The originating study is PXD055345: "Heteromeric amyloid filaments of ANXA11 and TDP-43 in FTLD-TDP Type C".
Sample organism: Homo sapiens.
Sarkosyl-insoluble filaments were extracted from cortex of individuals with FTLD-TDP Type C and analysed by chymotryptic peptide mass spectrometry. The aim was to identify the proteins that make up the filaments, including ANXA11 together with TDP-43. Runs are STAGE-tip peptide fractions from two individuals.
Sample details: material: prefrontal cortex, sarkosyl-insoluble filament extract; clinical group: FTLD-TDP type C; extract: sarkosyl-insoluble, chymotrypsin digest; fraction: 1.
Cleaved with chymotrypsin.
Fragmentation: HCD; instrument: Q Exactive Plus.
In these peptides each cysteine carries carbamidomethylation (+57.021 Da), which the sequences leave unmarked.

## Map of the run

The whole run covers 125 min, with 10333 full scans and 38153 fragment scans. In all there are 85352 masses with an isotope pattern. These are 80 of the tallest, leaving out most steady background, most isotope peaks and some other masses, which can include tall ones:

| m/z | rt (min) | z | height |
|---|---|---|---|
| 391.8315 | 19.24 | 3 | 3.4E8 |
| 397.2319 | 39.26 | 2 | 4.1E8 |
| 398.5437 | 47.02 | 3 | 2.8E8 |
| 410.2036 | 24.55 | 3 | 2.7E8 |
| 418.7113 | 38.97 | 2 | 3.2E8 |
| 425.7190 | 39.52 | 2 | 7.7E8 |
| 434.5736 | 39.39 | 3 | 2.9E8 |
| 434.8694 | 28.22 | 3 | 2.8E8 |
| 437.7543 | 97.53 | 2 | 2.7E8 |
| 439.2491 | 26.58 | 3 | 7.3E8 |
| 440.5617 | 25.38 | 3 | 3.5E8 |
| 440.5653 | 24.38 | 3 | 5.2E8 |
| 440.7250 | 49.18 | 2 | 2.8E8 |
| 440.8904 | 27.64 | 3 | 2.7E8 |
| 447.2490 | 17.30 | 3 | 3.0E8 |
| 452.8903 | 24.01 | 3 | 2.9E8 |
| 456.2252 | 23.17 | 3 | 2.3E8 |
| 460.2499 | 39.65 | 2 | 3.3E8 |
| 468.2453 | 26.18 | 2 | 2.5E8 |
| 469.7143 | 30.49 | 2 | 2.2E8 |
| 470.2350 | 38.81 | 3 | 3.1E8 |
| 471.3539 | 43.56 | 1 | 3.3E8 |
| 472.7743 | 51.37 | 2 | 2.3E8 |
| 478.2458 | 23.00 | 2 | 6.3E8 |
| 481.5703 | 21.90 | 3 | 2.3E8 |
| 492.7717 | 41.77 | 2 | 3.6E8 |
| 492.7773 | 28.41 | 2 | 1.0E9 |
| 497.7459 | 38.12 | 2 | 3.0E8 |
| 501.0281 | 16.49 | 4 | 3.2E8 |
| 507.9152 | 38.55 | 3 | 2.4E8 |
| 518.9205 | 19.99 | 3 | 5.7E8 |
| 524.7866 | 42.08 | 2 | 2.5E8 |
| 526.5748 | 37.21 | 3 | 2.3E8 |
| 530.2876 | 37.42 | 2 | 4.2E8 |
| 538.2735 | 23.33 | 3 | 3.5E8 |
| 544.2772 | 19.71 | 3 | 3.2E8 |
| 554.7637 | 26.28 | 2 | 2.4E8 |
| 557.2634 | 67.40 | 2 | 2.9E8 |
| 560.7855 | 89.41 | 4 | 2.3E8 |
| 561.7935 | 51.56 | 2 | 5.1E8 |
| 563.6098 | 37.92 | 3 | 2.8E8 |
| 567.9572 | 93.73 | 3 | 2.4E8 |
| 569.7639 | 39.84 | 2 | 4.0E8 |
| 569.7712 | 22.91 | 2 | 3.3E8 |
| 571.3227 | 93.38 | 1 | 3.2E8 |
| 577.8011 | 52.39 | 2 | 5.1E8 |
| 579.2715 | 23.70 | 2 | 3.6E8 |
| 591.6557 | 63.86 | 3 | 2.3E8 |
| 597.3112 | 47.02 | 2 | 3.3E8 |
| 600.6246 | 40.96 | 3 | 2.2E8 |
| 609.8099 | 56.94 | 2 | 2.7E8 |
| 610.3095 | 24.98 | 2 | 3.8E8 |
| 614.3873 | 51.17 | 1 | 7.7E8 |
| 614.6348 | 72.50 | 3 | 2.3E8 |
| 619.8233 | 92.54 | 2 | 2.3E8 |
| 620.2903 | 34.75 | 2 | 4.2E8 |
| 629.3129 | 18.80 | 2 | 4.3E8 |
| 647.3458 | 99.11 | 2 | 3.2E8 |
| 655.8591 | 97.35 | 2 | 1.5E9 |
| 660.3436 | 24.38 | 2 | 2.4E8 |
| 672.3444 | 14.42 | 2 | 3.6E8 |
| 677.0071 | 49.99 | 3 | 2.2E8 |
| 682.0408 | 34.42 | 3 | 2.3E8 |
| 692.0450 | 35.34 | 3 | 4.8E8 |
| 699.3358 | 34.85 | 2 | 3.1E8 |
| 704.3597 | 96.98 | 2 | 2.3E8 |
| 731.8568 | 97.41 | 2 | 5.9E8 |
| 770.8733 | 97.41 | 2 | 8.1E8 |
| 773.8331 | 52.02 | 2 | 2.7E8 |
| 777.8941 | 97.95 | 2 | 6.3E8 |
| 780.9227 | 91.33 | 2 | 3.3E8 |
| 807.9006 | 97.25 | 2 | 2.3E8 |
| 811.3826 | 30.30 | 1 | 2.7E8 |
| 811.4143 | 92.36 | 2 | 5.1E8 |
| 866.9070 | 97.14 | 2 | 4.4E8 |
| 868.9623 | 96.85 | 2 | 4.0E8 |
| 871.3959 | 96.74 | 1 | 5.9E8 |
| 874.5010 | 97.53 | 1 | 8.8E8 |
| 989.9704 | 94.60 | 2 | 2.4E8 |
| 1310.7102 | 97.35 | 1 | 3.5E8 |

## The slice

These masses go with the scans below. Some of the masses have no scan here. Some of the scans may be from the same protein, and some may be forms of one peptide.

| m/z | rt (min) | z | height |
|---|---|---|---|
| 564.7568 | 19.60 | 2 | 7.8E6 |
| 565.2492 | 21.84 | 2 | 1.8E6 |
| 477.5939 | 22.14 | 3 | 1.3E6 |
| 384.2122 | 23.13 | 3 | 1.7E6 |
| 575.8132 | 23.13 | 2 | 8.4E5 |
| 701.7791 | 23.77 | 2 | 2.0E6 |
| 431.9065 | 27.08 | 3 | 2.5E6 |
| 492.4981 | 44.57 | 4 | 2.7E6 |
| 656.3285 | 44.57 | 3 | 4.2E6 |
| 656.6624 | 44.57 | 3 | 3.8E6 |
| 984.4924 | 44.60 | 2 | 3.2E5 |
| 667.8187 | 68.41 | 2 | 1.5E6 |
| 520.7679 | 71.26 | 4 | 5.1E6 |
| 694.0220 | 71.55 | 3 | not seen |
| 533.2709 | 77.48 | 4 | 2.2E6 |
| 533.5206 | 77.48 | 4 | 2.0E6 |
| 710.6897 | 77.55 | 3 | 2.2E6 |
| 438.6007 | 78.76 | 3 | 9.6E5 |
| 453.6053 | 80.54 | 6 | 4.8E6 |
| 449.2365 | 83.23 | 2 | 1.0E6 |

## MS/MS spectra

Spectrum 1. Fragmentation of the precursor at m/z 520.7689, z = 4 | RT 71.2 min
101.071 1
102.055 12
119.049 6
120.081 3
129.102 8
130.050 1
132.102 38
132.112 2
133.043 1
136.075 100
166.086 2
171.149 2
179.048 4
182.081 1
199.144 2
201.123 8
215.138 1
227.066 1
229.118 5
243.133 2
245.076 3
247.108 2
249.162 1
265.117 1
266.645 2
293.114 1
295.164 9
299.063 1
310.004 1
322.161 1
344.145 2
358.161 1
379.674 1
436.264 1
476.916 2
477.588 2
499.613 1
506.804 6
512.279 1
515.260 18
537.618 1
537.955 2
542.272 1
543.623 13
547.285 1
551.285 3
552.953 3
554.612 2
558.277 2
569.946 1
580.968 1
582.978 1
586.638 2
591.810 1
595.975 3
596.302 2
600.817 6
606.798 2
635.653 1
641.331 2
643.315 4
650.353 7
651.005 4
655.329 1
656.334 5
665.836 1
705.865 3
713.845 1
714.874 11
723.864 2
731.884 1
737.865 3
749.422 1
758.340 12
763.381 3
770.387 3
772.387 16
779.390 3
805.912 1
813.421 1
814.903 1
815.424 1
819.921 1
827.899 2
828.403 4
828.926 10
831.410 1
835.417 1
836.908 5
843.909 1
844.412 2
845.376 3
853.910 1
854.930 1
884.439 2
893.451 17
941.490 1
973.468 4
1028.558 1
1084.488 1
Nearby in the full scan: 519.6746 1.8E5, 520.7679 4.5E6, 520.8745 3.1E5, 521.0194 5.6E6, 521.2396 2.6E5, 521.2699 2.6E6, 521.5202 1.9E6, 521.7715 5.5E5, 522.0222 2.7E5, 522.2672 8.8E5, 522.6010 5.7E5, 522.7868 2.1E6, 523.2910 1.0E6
Candidate: SAREAQDSKKVVEDIEYL
Certainty: near certain
From: NADH dehydrogenase [ubiquinone] 1 alpha subcomplex subunit 10, mitochondrial (NDUFA10, O95299)
Marked peaks:
  101.071 immonium Q
  102.055 immonium E
  132.102 y1
  136.075 immonium Y
  171.149 internal VV-28
  199.144 internal VV
  201.123 internal VE-28
  215.138 internal IE-28
  227.066 internal ED-18
  229.118 internal VE
  243.133 internal IE
  245.076 internal ED
  265.117 internal EY-28
  293.114 internal EY
  295.164 y2
  322.161 b6(2+)
  344.145 internal VED
  358.161 internal EDI
  379.674 b7(2+)
  476.916 b13(3+)
  515.260 b5
  551.285 b10(2+)
  552.953 b15(3+)
  591.810 b11-18(2+)
  595.975 b16(3+)
  600.817 b11(2+)
  641.331 y16(3+)
  643.315 b6
  650.353 b12(2+)
  705.865 b13-18(2+)
  714.874 b13(2+)
  758.340 b7
  763.381 b14-18(2+)
  772.387 b14(2+)
  819.921 b15-18(2+)
  828.926 b15(2+)
  845.376 b8
  884.439 b16-18(2+)
  893.451 b16(2+)
  973.468 b9

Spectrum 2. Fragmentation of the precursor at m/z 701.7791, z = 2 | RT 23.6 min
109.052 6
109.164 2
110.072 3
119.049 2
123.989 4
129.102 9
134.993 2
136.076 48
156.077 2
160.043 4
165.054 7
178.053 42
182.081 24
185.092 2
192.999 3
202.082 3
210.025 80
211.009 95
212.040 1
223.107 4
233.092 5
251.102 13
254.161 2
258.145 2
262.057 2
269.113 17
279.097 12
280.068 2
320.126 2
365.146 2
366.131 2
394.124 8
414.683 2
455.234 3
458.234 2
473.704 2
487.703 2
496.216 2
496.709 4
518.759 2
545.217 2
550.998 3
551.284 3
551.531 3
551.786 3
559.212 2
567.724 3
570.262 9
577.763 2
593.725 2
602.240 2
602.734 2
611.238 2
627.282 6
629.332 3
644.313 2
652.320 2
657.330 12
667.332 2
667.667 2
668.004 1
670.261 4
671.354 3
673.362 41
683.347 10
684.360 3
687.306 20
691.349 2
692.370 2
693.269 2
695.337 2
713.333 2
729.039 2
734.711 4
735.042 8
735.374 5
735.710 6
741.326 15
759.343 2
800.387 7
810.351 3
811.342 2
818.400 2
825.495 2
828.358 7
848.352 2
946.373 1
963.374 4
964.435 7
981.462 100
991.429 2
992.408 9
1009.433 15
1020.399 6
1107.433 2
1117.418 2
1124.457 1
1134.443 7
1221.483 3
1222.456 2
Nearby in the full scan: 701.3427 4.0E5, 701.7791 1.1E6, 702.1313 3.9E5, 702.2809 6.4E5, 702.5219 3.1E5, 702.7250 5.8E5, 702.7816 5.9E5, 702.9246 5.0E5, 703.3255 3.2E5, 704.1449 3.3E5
Candidate: YDDPRSNDGNSY
Certainty: near certain
From: NADH dehydrogenase [ubiquinone] 1 alpha subcomplex subunit 10, mitochondrial (NDUFA10, O95299)
Marked peaks:
  136.076 immonium Y
  182.081 y1
  251.102 a2
  269.113 y2
  279.097 b2
  365.146 y3-18
  366.131 a3
  394.124 b3
  455.234 internal PRSN
  496.216 y9-18(2+)
  496.709 y9-17(2+)
  559.212 b10-17(2+)
  567.724 b10(2+)
  570.262 internal PRSND
  602.240 b11-18(2+)
  602.734 b11-17(2+)
  611.238 b11(2+)
  627.282 internal PRSNDG
  693.269 p-17(2+)
  848.352 b7
  963.374 b8
  991.429 y9-18
  992.408 y9-17
  1009.433 y9
  1020.399 b9
  1107.433 y10-17
  1117.418 b10-17
  1124.457 y10
  1134.443 b10
  1221.483 b11
  1222.456 y11-17

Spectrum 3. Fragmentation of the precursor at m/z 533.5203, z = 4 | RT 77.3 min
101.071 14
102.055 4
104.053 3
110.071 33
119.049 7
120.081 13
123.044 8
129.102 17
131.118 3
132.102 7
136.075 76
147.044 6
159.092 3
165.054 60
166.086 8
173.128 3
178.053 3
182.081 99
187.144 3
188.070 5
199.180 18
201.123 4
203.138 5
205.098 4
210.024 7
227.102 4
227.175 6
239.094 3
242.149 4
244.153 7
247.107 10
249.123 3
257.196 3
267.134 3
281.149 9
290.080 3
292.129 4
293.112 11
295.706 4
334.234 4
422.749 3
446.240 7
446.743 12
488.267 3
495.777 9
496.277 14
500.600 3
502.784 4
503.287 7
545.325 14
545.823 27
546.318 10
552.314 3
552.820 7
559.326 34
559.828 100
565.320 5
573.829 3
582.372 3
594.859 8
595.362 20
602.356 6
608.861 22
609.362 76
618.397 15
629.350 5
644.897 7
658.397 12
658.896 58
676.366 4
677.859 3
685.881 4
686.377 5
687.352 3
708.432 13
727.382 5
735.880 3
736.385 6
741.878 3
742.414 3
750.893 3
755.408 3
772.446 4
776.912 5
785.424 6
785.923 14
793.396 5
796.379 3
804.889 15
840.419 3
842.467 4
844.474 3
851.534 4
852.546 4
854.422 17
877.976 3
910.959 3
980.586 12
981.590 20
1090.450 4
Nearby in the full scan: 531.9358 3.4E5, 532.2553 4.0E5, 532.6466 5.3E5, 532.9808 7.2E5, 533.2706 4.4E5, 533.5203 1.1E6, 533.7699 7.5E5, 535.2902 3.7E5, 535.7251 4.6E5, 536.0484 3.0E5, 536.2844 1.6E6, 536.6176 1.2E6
Candidate: KKTFLPEMSEKCEVLQY isolated at M+1
Certainty: near certain
From: NADH dehydrogenase [ubiquinone] 1 alpha subcomplex subunit 10, mitochondrial (NDUFA10, O95299)
Marked peaks:
  101.071 immonium Q
  102.055 immonium E
  104.053 immonium M
  120.081 immonium F
  129.102 b2(2+)
  136.075 immonium Y
  182.081 y1
  244.153 b4-18(2+)
  257.196 b2
  292.129 y2-18
  293.112 y2-17
  422.749 b7(2+)
  488.267 b8(2+)
  618.397 b5
  796.379 b13-17(2+)
  804.889 b13(2+)
  854.422 b14(2+)
  910.959 b15(2+)

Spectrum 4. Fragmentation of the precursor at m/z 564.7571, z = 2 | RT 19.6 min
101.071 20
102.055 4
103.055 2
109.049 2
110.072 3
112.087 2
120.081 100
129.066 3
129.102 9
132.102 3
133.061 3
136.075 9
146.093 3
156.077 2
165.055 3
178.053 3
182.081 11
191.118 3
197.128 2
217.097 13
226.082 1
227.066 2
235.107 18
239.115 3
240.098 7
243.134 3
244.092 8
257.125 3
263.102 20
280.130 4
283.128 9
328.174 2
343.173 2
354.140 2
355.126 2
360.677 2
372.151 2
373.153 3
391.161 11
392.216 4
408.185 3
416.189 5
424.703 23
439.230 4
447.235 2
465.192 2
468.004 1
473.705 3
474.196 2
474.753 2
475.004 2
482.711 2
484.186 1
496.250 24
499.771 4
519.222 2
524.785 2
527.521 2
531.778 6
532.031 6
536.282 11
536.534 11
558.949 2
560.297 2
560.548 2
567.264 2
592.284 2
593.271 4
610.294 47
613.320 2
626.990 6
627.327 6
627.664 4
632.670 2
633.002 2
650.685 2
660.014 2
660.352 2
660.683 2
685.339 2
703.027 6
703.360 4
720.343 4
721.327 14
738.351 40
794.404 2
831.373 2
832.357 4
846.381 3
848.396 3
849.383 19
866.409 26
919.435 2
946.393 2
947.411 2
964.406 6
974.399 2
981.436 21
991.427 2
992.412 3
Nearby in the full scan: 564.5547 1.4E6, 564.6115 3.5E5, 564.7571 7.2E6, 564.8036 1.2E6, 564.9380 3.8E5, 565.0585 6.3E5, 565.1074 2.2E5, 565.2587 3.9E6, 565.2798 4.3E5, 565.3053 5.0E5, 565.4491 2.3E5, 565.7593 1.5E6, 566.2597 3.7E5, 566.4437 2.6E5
Candidate: FDQQNGRTY
Certainty: near certain
From: Histone H1.10 (H1-10, Q92522)
Marked peaks:
  101.071 immonium Q
  112.087 immonium R-17
  120.081 immonium F
  136.075 immonium Y
  182.081 y1
  235.107 a2
  244.092 internal DQ
  257.125 internal QQ
  263.102 b2
  283.128 y2
  328.174 internal NGR
  360.677 y6-18(2+)
  372.151 internal DQQ
  373.153 b3-18
  391.161 b3
  424.703 y7-18(2+)
  439.230 y3
  482.711 y8-17(2+)
  496.250 y4
  519.222 b4
  592.284 y5-18
  593.271 y5-17
  610.294 y5
  720.343 y6-18
  721.327 y6-17
  738.351 y6
  846.381 b7
  848.396 y7-18
  849.383 y7-17
  866.409 y7
  964.406 y8-17
  981.436 y8

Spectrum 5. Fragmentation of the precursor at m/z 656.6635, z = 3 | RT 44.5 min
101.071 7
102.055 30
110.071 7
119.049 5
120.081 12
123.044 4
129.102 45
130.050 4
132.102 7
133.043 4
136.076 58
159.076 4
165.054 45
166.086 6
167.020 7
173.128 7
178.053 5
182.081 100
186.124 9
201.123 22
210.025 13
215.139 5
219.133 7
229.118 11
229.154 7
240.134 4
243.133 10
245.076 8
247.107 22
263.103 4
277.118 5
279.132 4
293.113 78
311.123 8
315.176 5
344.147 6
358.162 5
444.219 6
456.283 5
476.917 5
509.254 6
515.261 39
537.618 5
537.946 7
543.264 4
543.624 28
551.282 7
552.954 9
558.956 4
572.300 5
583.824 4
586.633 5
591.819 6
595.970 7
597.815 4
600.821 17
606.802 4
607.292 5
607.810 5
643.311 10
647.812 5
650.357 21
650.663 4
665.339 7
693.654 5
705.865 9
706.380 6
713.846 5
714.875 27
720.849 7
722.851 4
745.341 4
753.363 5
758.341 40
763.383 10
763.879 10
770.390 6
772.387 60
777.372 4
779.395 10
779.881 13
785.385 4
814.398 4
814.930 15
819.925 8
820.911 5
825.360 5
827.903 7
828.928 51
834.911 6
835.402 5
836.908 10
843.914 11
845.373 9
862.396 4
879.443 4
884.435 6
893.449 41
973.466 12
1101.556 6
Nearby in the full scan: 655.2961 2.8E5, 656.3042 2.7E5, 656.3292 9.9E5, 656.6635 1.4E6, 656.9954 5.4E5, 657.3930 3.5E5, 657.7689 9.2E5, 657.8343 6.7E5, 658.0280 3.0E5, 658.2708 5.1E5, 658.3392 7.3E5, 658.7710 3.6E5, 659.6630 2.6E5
Candidate: SAREAQDSKKVVEDIEY isolated at M+1
Certainty: near certain
From: NADH dehydrogenase [ubiquinone] 1 alpha subcomplex subunit 10, mitochondrial (NDUFA10, O95299)
Marked peaks:
  101.071 immonium Q
  102.055 immonium E
  136.076 immonium Y
  159.076 b2
  182.081 y1
  201.123 internal VE-28
  215.139 internal IE-28
  229.118 internal VE
  243.133 internal IE
  245.076 internal ED
  293.113 y2-18
  311.123 y2
  315.176 b3
  358.162 internal EDI
  444.219 b4
  456.283 internal KVVE
  515.261 b5
  551.282 b10(2+)
  591.819 b11-18(2+)
  600.821 b11(2+)
  643.311 b6
  650.357 b12(2+)
  705.865 b13-18(2+)
  714.875 b13(2+)
  758.341 b7
  763.383 b14-18(2+)
  763.879 b14-17(2+)
  772.387 b14(2+)
  819.925 b15-18(2+)
  828.928 b15(2+)
  845.373 b8
  893.449 b16(2+)
  973.466 b9
  1101.556 b10

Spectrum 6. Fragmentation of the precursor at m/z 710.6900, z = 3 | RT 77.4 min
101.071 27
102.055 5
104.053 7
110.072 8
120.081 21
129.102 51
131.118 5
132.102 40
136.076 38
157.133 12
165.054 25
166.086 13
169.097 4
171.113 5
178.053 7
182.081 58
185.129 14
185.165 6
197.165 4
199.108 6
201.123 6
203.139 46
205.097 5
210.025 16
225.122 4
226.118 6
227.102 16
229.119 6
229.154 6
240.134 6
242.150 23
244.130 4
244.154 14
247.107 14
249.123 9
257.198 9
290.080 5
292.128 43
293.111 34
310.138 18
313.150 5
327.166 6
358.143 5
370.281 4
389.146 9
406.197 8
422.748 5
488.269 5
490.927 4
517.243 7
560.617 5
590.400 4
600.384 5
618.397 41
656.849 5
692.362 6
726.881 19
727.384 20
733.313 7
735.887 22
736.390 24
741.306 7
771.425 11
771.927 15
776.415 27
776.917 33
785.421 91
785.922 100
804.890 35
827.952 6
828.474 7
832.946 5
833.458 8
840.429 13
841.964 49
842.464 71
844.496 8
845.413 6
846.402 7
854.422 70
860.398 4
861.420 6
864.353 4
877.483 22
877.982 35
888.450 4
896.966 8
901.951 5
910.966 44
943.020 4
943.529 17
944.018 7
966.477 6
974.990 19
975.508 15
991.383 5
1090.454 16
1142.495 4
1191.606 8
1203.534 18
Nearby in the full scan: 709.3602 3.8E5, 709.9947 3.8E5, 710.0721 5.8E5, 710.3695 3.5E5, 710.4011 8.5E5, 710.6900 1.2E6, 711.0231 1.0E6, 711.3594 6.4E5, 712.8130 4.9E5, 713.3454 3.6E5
Candidate: KKTFLPEMSEKCEVLQY
Certainty: near certain
From: NADH dehydrogenase [ubiquinone] 1 alpha subcomplex subunit 10, mitochondrial (NDUFA10, O95299)
Marked peaks:
  101.071 immonium Q
  102.055 immonium E
  104.053 immonium M
  120.081 immonium F
  129.102 b2(2+)
  136.076 immonium Y
  171.113 b3-17(2+)
  182.081 y1
  244.154 b4-18(2+)
  257.198 b2
  292.128 y2-18
  293.111 y2-17
  310.138 y2
  358.143 internal PEM
  389.146 internal CEV
  406.197 y3-17
  422.748 b7(2+)
  488.269 b8(2+)
  517.243 internal KCEV
  590.400 a5
  600.384 b5-18
  618.397 b5
  804.890 b13(2+)
  844.496 b7
  845.413 b14-18(2+)
  854.422 b14(2+)
  910.966 b15(2+)
  966.477 b16-17(2+)
  974.990 b16(2+)
  1191.606 b10

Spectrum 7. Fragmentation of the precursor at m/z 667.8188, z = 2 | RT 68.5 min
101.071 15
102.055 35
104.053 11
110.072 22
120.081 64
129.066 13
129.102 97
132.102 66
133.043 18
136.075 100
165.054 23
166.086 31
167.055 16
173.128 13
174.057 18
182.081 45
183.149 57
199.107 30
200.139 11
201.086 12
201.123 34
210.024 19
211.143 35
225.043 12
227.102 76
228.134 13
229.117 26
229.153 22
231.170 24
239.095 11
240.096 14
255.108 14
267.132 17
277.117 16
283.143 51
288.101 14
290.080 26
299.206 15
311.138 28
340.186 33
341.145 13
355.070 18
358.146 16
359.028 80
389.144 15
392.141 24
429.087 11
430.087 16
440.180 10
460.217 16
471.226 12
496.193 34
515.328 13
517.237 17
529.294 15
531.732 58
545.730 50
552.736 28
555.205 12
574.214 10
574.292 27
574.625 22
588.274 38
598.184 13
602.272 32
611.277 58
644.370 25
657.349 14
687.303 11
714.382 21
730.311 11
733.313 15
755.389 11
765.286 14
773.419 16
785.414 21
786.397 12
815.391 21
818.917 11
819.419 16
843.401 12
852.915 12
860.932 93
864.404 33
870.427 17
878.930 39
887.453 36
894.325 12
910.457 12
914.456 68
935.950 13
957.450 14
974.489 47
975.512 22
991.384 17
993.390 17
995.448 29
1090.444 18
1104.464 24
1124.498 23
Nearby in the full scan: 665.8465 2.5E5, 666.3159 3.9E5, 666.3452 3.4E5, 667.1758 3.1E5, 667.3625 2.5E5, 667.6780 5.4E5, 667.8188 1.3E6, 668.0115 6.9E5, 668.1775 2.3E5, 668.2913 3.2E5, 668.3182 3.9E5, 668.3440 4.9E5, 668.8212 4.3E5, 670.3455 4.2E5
Candidate: LPEMSEKCEVL
Certainty: near certain
From: NADH dehydrogenase [ubiquinone] 1 alpha subcomplex subunit 10, mitochondrial (NDUFA10, O95299)
Marked peaks:
  102.055 immonium E
  104.053 immonium M
  132.102 y1
  133.043 immonium C(cam)
  183.149 a2
  211.143 b2
  231.170 y2
  340.186 b3
  471.226 b4
  552.736 b9(2+)
  602.272 b10(2+)
  611.277 y10(2+)
  687.303 b6
  815.391 b7
  864.404 y7
  995.448 y8
  1104.464 b9
  1124.498 y9

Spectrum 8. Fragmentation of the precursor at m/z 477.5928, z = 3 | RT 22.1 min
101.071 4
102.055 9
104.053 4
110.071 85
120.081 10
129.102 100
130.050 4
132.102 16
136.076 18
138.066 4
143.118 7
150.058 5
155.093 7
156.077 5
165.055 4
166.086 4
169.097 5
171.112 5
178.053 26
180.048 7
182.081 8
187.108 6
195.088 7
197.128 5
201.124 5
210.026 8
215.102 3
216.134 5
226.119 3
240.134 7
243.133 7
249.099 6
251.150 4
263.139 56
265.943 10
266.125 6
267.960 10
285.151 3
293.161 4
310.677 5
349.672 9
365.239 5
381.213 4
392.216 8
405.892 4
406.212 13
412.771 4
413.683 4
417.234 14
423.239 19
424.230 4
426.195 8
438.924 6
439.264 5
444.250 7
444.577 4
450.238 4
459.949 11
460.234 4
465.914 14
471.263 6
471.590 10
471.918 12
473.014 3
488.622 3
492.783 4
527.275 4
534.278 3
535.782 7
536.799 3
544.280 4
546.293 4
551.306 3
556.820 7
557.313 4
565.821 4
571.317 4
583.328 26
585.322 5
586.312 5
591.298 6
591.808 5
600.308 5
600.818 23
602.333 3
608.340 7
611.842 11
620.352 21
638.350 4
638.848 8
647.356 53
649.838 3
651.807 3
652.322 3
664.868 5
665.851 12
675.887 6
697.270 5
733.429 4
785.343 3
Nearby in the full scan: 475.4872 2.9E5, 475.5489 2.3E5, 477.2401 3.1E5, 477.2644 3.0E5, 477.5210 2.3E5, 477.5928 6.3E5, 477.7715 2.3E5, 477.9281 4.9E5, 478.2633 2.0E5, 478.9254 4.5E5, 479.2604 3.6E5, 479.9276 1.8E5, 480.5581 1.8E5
Candidate: HQFRELPGRKY
Certainty: near certain
From: NADH dehydrogenase [ubiquinone] 1 alpha subcomplex subunit 10, mitochondrial (NDUFA10, O95299)
Marked peaks:
  101.071 immonium Q
  102.055 immonium E
  110.071 immonium H
  120.081 immonium F
  136.076 immonium Y
  182.081 y1
  249.099 b2-17
  266.125 b2
  285.151 b4(2+)
  310.677 y5(2+)
  349.672 b5(2+)
  406.212 b6(2+)
  471.590 p-18(3+)
  471.918 p-17(3+)
  583.328 y9(2+)
  620.352 y5
  638.350 y10-18(2+)
  638.848 y10-17(2+)
  647.356 y10(2+)
  733.429 y6

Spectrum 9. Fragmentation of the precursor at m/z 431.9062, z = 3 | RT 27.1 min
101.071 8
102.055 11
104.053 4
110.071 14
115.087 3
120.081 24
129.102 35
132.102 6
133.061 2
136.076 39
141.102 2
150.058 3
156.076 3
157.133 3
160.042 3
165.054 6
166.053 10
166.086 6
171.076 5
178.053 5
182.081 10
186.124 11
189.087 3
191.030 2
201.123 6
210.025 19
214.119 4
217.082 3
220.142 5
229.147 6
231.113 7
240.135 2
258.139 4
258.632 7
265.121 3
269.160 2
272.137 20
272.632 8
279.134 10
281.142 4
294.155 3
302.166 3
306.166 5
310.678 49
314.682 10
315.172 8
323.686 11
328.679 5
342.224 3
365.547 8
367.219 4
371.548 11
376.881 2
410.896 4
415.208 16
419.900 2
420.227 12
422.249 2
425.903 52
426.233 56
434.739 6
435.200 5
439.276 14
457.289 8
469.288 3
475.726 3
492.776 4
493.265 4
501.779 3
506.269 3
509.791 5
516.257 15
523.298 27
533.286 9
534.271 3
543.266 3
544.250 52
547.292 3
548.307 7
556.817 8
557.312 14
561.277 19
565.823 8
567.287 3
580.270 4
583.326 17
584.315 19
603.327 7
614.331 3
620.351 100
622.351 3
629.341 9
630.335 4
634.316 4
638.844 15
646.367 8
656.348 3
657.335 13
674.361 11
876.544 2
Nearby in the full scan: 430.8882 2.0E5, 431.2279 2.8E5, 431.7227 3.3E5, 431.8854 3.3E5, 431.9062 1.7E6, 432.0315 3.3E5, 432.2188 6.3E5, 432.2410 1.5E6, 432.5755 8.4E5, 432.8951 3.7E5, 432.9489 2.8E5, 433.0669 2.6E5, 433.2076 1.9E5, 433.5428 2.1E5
Relative to scan 8, the neutral mass is about 137.06 Da lighter. Shared peaks include that scan's y1, y5, y5(2+) and y9(2+). Moved by the same mass, divided by the ion's charge: that scan's b5(2+) to 281.142 (b4(2+) here).
Candidate: QFRELPGRKY
Certainty: near certain
From: NADH dehydrogenase [ubiquinone] 1 alpha subcomplex subunit 10, mitochondrial (NDUFA10, O95299)
Marked peaks:
  101.071 a1
  102.055 immonium E
  120.081 immonium F
  136.076 immonium Y
  182.081 y1
  272.137 b4-18(2+)
  272.632 b4-17(2+)
  281.142 b4(2+)
  302.166 y5-17(2+)
  310.678 y5(2+)
  328.679 b5-18(2+)
  342.224 internal GRK
  367.219 y6(2+)
  415.208 b3-17
  425.903 p-18(3+)
  426.233 p-17(3+)
  439.276 internal PGRK
  492.776 b8(2+)
  506.269 y4-17
  509.791 y8(2+)
  523.298 y4
  543.266 b4-18
  544.250 b4-17
  548.307 b9-17(2+)
  556.817 b9(2+)
  561.277 b4
  583.326 y9(2+)
  603.327 y5-17
  620.351 y5
  646.367 a5
  656.348 b5-18
  657.335 b5-17
  674.361 b5

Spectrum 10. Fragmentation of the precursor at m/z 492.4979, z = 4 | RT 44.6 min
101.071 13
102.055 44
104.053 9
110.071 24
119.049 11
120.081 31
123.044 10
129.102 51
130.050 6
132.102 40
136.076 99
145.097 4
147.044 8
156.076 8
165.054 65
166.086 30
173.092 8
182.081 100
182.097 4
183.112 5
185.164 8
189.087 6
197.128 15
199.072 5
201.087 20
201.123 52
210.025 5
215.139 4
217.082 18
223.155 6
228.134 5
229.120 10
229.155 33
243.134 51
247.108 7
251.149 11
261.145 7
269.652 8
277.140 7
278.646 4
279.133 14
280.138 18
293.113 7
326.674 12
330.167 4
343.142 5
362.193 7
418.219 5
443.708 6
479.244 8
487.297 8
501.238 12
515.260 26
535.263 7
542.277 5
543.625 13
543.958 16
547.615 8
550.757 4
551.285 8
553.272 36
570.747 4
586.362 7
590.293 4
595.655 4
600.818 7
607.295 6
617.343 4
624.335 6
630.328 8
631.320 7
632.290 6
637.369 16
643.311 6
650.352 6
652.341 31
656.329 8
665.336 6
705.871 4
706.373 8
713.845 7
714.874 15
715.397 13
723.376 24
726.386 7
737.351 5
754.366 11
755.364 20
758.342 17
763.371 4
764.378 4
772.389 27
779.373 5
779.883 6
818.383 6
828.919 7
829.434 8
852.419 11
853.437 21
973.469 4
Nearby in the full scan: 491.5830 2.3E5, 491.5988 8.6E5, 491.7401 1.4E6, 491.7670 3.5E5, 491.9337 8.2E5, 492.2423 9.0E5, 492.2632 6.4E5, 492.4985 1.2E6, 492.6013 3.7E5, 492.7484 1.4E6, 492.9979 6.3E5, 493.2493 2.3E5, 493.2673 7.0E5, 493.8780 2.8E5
Against scan 1, the neutral mass is about 113.08 Da lighter. Shared peaks include scan 1's b7, b9, b10(2+), b11(2+), b12(2+), b13(2+), b14(2+) and b15(2+). Shifted by that mass: that scan's y2 to 182.081 (y1 here).
Candidate: SAREAQDSKKVVEDIEY
Certainty: near certain
From: NADH dehydrogenase [ubiquinone] 1 alpha subcomplex subunit 10, mitochondrial (NDUFA10, O95299)
Marked peaks:
  101.071 immonium Q
  102.055 immonium E
  136.076 immonium Y
  182.081 y1
  293.113 y2-18
  515.260 b5
  542.277 b10-18(2+)
  551.285 b10(2+)
  600.818 b11(2+)
  643.311 b6
  650.352 b12(2+)
  656.329 p(3+)
  705.871 b13-18(2+)
  714.874 b13(2+)
  758.342 b7
  772.389 b14(2+)
  818.383 y14-17(2+)
  828.919 b15(2+)
  973.469 b9

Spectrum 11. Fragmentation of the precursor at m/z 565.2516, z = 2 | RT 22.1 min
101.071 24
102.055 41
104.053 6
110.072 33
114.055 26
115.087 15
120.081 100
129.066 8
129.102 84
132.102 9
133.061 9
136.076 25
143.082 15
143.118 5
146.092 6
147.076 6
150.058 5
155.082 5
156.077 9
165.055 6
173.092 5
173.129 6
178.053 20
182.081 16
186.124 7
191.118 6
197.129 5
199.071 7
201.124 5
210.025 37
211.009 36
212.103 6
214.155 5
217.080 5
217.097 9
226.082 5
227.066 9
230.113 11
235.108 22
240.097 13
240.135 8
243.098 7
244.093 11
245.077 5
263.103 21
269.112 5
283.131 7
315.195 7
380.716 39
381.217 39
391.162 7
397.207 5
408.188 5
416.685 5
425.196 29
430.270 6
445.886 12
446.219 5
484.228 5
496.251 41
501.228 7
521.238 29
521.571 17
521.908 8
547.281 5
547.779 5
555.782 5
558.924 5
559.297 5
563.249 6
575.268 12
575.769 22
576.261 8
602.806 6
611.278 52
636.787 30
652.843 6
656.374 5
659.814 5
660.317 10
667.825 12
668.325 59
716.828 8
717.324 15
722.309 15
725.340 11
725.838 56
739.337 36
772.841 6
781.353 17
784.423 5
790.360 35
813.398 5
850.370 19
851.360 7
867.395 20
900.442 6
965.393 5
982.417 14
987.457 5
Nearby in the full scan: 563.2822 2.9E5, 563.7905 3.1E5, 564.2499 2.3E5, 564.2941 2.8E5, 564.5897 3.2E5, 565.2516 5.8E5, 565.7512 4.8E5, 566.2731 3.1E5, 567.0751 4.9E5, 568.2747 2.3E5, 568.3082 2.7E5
Against scan 4, the neutral mass is about 0.99 Da heavier. Recurring here: scan 4's b2, b3, y1, y2 and y4. Shifted by that mass: scan 4's y5 to 611.278, y6 to 739.337, y7 to 867.395, y8 to 982.417.
Candidate: FDQQN[Deamidated]GRTY
Certainty: very likely
From: Histone H1.10 (H1-10, Q92522)
Marked peaks:
  101.071 immonium Q
  120.081 immonium F
  136.076 immonium Y
  182.081 y1
  235.108 a2
  263.103 b2
  283.131 y2
  391.162 b3
  425.196 y7-18(2+)
  496.251 y4
  611.278 y5
  722.309 y6-17
  739.337 y6
  850.370 y7-17
  867.395 y7
  965.393 y8-17
  982.417 y8

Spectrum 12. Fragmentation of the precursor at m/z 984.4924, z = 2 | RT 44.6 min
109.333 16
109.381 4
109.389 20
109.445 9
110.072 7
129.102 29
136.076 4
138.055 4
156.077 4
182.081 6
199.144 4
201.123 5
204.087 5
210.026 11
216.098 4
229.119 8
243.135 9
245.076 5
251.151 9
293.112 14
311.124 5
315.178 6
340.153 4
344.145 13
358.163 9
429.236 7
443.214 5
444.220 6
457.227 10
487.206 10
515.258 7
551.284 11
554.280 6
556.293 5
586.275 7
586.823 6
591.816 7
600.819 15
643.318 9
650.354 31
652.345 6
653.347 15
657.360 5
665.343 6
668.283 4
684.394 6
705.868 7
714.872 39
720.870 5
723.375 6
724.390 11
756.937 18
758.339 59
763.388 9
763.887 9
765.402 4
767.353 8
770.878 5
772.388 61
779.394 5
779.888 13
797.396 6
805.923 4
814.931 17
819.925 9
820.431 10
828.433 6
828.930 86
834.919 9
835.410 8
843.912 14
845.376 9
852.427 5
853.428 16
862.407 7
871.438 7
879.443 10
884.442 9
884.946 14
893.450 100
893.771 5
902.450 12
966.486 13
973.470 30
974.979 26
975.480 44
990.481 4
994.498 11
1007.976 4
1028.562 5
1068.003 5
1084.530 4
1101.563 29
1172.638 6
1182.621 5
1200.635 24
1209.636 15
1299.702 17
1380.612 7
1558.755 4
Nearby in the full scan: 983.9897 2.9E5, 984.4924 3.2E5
Candidate: SAREAQDSKKVVEDIEY isolated at M+1
Certainty: near certain
From: NADH dehydrogenase [ubiquinone] 1 alpha subcomplex subunit 10, mitochondrial (NDUFA10, O95299)
Marked peaks:
  136.076 immonium Y
  182.081 y1
  199.144 internal VV
  201.123 internal VE-28
  229.119 internal VE
  243.135 internal IE
  245.076 internal ED
  293.112 y2-18
  311.124 y2
  315.178 b3
  340.153 internal EDI-18
  344.145 internal VED
  358.163 internal EDI
  443.214 internal VVED
  444.220 b4
  457.227 internal VEDI
  487.206 internal EDIE
  515.258 b5
  551.284 b10(2+)
  591.816 b11-18(2+)
  600.819 b11(2+)
  643.318 b6
  650.354 b12(2+)
  668.283 y5
  705.868 b13-18(2+)
  714.872 b13(2+)
  758.339 b7
  763.388 b14-18(2+)
  763.887 b14-18(2+) iso1
  767.353 y6
  772.388 b14(2+)
  819.925 b15-18(2+)
  820.431 b15-18(2+) iso1
  828.930 b15(2+)
  845.376 b8
  884.442 b16-18(2+)
  884.946 b16-17(2+)
  893.450 b16(2+)
  973.470 b9
  974.979 p-18(2+)
  975.480 p-17(2+)
  994.498 y8
  1084.530 b10-17
  1101.563 b10
  1172.638 a11
  1182.621 b11-18
  1200.635 b11
  1209.636 y10
  1299.702 b12

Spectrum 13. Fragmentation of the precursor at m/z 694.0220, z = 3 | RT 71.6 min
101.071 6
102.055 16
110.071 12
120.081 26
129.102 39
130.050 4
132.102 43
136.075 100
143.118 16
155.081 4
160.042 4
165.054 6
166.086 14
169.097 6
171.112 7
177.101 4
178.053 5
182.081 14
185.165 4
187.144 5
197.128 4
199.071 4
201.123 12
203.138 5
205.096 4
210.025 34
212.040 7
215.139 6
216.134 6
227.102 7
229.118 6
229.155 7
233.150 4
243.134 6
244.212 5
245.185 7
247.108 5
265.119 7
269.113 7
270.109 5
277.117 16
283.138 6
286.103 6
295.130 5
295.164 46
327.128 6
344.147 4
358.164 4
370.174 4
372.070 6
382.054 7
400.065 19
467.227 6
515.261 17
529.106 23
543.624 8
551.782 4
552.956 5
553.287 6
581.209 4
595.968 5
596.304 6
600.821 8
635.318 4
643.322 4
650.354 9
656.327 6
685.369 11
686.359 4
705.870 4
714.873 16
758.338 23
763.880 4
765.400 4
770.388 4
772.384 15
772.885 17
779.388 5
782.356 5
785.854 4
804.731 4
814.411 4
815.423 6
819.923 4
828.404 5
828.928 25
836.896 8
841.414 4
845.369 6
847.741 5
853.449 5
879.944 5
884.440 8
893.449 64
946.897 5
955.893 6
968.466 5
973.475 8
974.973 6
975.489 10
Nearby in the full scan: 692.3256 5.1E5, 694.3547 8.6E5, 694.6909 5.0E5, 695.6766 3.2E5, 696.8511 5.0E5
Same neutral mass as scan 1, at another charge and at about the same time. The peaks in common include that scan's b11(2+), b12(2+), b13(2+), b14(2+), b15(2+), b16(2+), y1 and y2.
Candidate: SAREAQDSKKVVEDIEYL
Certainty: near certain
From: NADH dehydrogenase [ubiquinone] 1 alpha subcomplex subunit 10, mitochondrial (NDUFA10, O95299)
Marked peaks:
  101.071 immonium Q
  102.055 immonium E
  132.102 y1
  136.075 immonium Y
  295.164 y2
  344.147 internal VED
  515.261 b5
  600.821 b11(2+)
  643.322 b6
  650.354 b12(2+)
  705.870 b13-18(2+)
  714.873 b13(2+)
  758.338 b7
  763.880 b14-17(2+)
  772.384 b14(2+)
  772.885 b14(2+) iso1
  819.923 b15-18(2+)
  828.928 b15(2+)
  845.369 b8
  884.440 b16-18(2+)
  893.449 b16(2+)
  973.475 b9
  974.973 b17(2+)

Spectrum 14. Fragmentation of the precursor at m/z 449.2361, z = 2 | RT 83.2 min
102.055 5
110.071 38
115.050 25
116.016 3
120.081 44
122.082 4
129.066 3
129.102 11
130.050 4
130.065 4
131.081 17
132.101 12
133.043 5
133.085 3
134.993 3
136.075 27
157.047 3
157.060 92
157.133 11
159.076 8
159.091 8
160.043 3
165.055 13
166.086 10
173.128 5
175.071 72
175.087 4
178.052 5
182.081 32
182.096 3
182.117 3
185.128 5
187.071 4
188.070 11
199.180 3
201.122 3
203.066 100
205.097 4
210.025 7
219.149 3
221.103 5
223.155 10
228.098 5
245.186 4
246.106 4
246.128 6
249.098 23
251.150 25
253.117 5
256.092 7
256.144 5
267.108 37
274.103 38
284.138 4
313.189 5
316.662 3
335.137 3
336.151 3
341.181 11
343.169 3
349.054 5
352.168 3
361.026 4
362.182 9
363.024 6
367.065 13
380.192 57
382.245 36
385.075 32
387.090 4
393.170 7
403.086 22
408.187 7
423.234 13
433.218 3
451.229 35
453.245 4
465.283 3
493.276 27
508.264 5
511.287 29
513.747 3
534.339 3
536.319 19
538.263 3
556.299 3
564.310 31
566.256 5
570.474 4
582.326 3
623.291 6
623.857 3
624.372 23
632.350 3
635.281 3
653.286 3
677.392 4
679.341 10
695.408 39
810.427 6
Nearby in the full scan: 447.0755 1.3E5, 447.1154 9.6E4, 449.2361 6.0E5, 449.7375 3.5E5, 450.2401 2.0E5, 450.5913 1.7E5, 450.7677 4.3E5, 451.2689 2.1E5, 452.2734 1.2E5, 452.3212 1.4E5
Candidate: SDALEHLL
Certainty: near certain
From: NADH dehydrogenase [ubiquinone] 1 alpha subcomplex subunit 10, mitochondrial (NDUFA10, O95299)
Marked peaks:
  102.055 immonium E
  110.071 immonium H
  132.101 y1
  175.071 a2
  203.066 b2
  245.186 y2
  246.106 a3
  256.092 b3-18
  256.144 y4(2+)
  274.103 b3
  362.182 internal LEH-18
  380.192 internal LEH
  382.245 y3
  451.229 internal ALEH
  493.276 y4-18
  511.287 y4
  624.372 y5
  635.281 b6-18
  653.286 b6
  677.392 y6-18
  695.408 y6
  810.427 y7

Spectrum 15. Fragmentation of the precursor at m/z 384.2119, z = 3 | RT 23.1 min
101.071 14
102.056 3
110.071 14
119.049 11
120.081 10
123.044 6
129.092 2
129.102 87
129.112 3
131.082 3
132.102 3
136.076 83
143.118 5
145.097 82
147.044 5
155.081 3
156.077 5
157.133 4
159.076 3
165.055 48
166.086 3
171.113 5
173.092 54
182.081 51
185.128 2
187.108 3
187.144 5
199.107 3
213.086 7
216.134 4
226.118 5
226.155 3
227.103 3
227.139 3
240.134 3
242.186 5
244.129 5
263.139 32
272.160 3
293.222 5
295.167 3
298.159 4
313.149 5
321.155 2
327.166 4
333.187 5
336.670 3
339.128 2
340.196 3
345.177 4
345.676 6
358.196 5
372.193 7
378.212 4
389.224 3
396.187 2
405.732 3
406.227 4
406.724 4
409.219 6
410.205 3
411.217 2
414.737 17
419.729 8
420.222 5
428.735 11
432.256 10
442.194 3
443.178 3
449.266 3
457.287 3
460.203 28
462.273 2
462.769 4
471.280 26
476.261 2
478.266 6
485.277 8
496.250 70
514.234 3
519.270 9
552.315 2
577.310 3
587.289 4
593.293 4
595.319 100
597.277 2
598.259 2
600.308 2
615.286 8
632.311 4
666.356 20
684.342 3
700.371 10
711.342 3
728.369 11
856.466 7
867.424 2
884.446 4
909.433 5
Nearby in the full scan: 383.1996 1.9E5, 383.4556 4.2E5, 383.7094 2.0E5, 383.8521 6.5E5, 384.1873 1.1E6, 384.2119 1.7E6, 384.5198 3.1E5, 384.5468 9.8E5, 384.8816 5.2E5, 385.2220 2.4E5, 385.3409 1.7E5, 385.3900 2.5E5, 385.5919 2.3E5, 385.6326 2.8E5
Candidate: LKQDNRTLY
Certainty: near certain
From: NADH dehydrogenase [ubiquinone] 1 alpha subcomplex subunit 10, mitochondrial (NDUFA10, O95299)
Marked peaks:
  101.071 immonium Q
  129.112 immonium R
  136.076 immonium Y
  182.081 y1
  242.186 b2
  295.167 y2
  378.212 b6(2+)
  419.729 b7-18(2+)
  420.222 b7-17(2+)
  428.735 b7(2+)
  485.277 b4
  514.234 internal QDNR
  519.270 y8(2+)
  552.315 y4
  666.356 y5
  856.466 b7
Looks chimeric with: KDTDPDSKPF [z=3] - y1 166.086, b2 244.129, y2 263.139, b3 345.177, b4 460.203, y4 478.266, y5 593.293

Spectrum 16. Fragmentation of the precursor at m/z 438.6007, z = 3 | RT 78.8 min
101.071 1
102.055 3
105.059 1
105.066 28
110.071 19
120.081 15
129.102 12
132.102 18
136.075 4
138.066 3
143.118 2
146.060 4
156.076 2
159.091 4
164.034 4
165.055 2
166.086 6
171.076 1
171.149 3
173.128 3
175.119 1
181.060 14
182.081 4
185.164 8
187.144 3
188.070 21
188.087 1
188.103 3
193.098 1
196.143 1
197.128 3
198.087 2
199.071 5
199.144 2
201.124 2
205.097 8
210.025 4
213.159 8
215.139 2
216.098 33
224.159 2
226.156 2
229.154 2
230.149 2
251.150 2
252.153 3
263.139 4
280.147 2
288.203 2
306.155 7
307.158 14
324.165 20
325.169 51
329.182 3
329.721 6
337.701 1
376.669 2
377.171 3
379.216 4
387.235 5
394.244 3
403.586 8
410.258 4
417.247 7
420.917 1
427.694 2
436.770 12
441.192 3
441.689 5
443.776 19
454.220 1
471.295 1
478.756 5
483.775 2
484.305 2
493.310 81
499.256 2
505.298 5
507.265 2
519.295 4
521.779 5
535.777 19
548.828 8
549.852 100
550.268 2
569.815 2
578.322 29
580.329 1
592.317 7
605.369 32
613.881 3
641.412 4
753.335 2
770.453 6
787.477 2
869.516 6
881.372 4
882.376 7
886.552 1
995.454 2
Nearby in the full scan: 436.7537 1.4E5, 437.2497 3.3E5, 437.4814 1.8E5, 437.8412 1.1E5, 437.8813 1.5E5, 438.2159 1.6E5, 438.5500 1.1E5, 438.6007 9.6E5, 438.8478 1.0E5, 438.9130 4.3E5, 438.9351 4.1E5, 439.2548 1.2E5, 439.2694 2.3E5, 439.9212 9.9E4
Candidate: SQLVVETIRRL
Certainty: near certain
From: Histone H1.10 (H1-10, Q92522)
Marked peaks:
  101.071 immonium Q
  102.055 immonium E
  132.102 y1
  171.149 internal VV-28
  185.164 internal LV-28
  187.144 internal TI-28
  188.103 a2
  197.128 internal TI-18
  198.087 b2-18
  199.071 b2-17
  199.144 internal VV
  213.159 internal LV
  215.139 internal TI
  216.098 b2
  288.203 y2
  329.182 b3
  329.721 y5(2+)
  394.244 y6(2+)
  443.776 y7(2+)
  484.305 y8-18(2+)
  493.310 y8(2+)
  549.852 y9(2+)
  605.369 y10-17(2+)
  613.881 y10(2+)
  641.412 y5-17
  770.453 y6-17
  787.477 y6
  869.516 y7-17
  886.552 y7

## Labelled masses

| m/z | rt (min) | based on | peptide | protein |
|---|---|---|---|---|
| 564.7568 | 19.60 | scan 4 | FDQQNGRTY | H1-10 |
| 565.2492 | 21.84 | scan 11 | FDQQN[Deamidated]GRTY | H1-10 |
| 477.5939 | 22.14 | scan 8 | HQFRELPGRKY | NDUFA10 |
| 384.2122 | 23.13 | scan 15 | LKQDNRTLY | NDUFA10 |
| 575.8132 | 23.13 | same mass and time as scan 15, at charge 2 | LKQDNRTLY | NDUFA10 |
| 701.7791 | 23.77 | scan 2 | YDDPRSNDGNSY | NDUFA10 |
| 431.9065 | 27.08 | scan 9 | QFRELPGRKY | NDUFA10 |
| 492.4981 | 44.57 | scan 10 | SAREAQDSKKVVEDIEY | NDUFA10 |
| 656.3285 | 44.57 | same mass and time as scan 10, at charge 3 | SAREAQDSKKVVEDIEY | NDUFA10 |
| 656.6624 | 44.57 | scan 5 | SAREAQDSKKVVEDIEY isolated at M+1 | NDUFA10 |
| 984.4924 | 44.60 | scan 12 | SAREAQDSKKVVEDIEY isolated at M+1 | NDUFA10 |
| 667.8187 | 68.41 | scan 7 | LPEMSEKCEVL | NDUFA10 |
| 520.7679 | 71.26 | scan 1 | SAREAQDSKKVVEDIEYL | NDUFA10 |
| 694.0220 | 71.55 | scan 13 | SAREAQDSKKVVEDIEYL | NDUFA10 |
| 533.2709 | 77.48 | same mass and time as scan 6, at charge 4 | KKTFLPEMSEKCEVLQY | NDUFA10 |
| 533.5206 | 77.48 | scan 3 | KKTFLPEMSEKCEVLQY isolated at M+1 | NDUFA10 |
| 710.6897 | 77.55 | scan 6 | KKTFLPEMSEKCEVLQY | NDUFA10 |
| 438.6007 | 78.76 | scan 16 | SQLVVETIRRL | H1-10 |
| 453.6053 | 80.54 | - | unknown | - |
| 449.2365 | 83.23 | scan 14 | SDALEHLL | NDUFA10 |

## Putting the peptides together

- Scans 1, 2, 3, 5, 6, 7, 8, 9, 10, 12, 13, 14 and 15: 9 peptides of NADH dehydrogenase [ubiquinone] 1 alpha subcomplex subunit 10, mitochondrial (NDUFA10, O95299). These scans cover residues 118-129, 144-151, 242-276, 284-292 and 329-339 of its 355 residues.
- Scans 4, 11 and 16: 2 peptides of Histone H1.10 (H1-10, Q92522). These scans cover residues 49-59 and 80-88 of its 213 residues.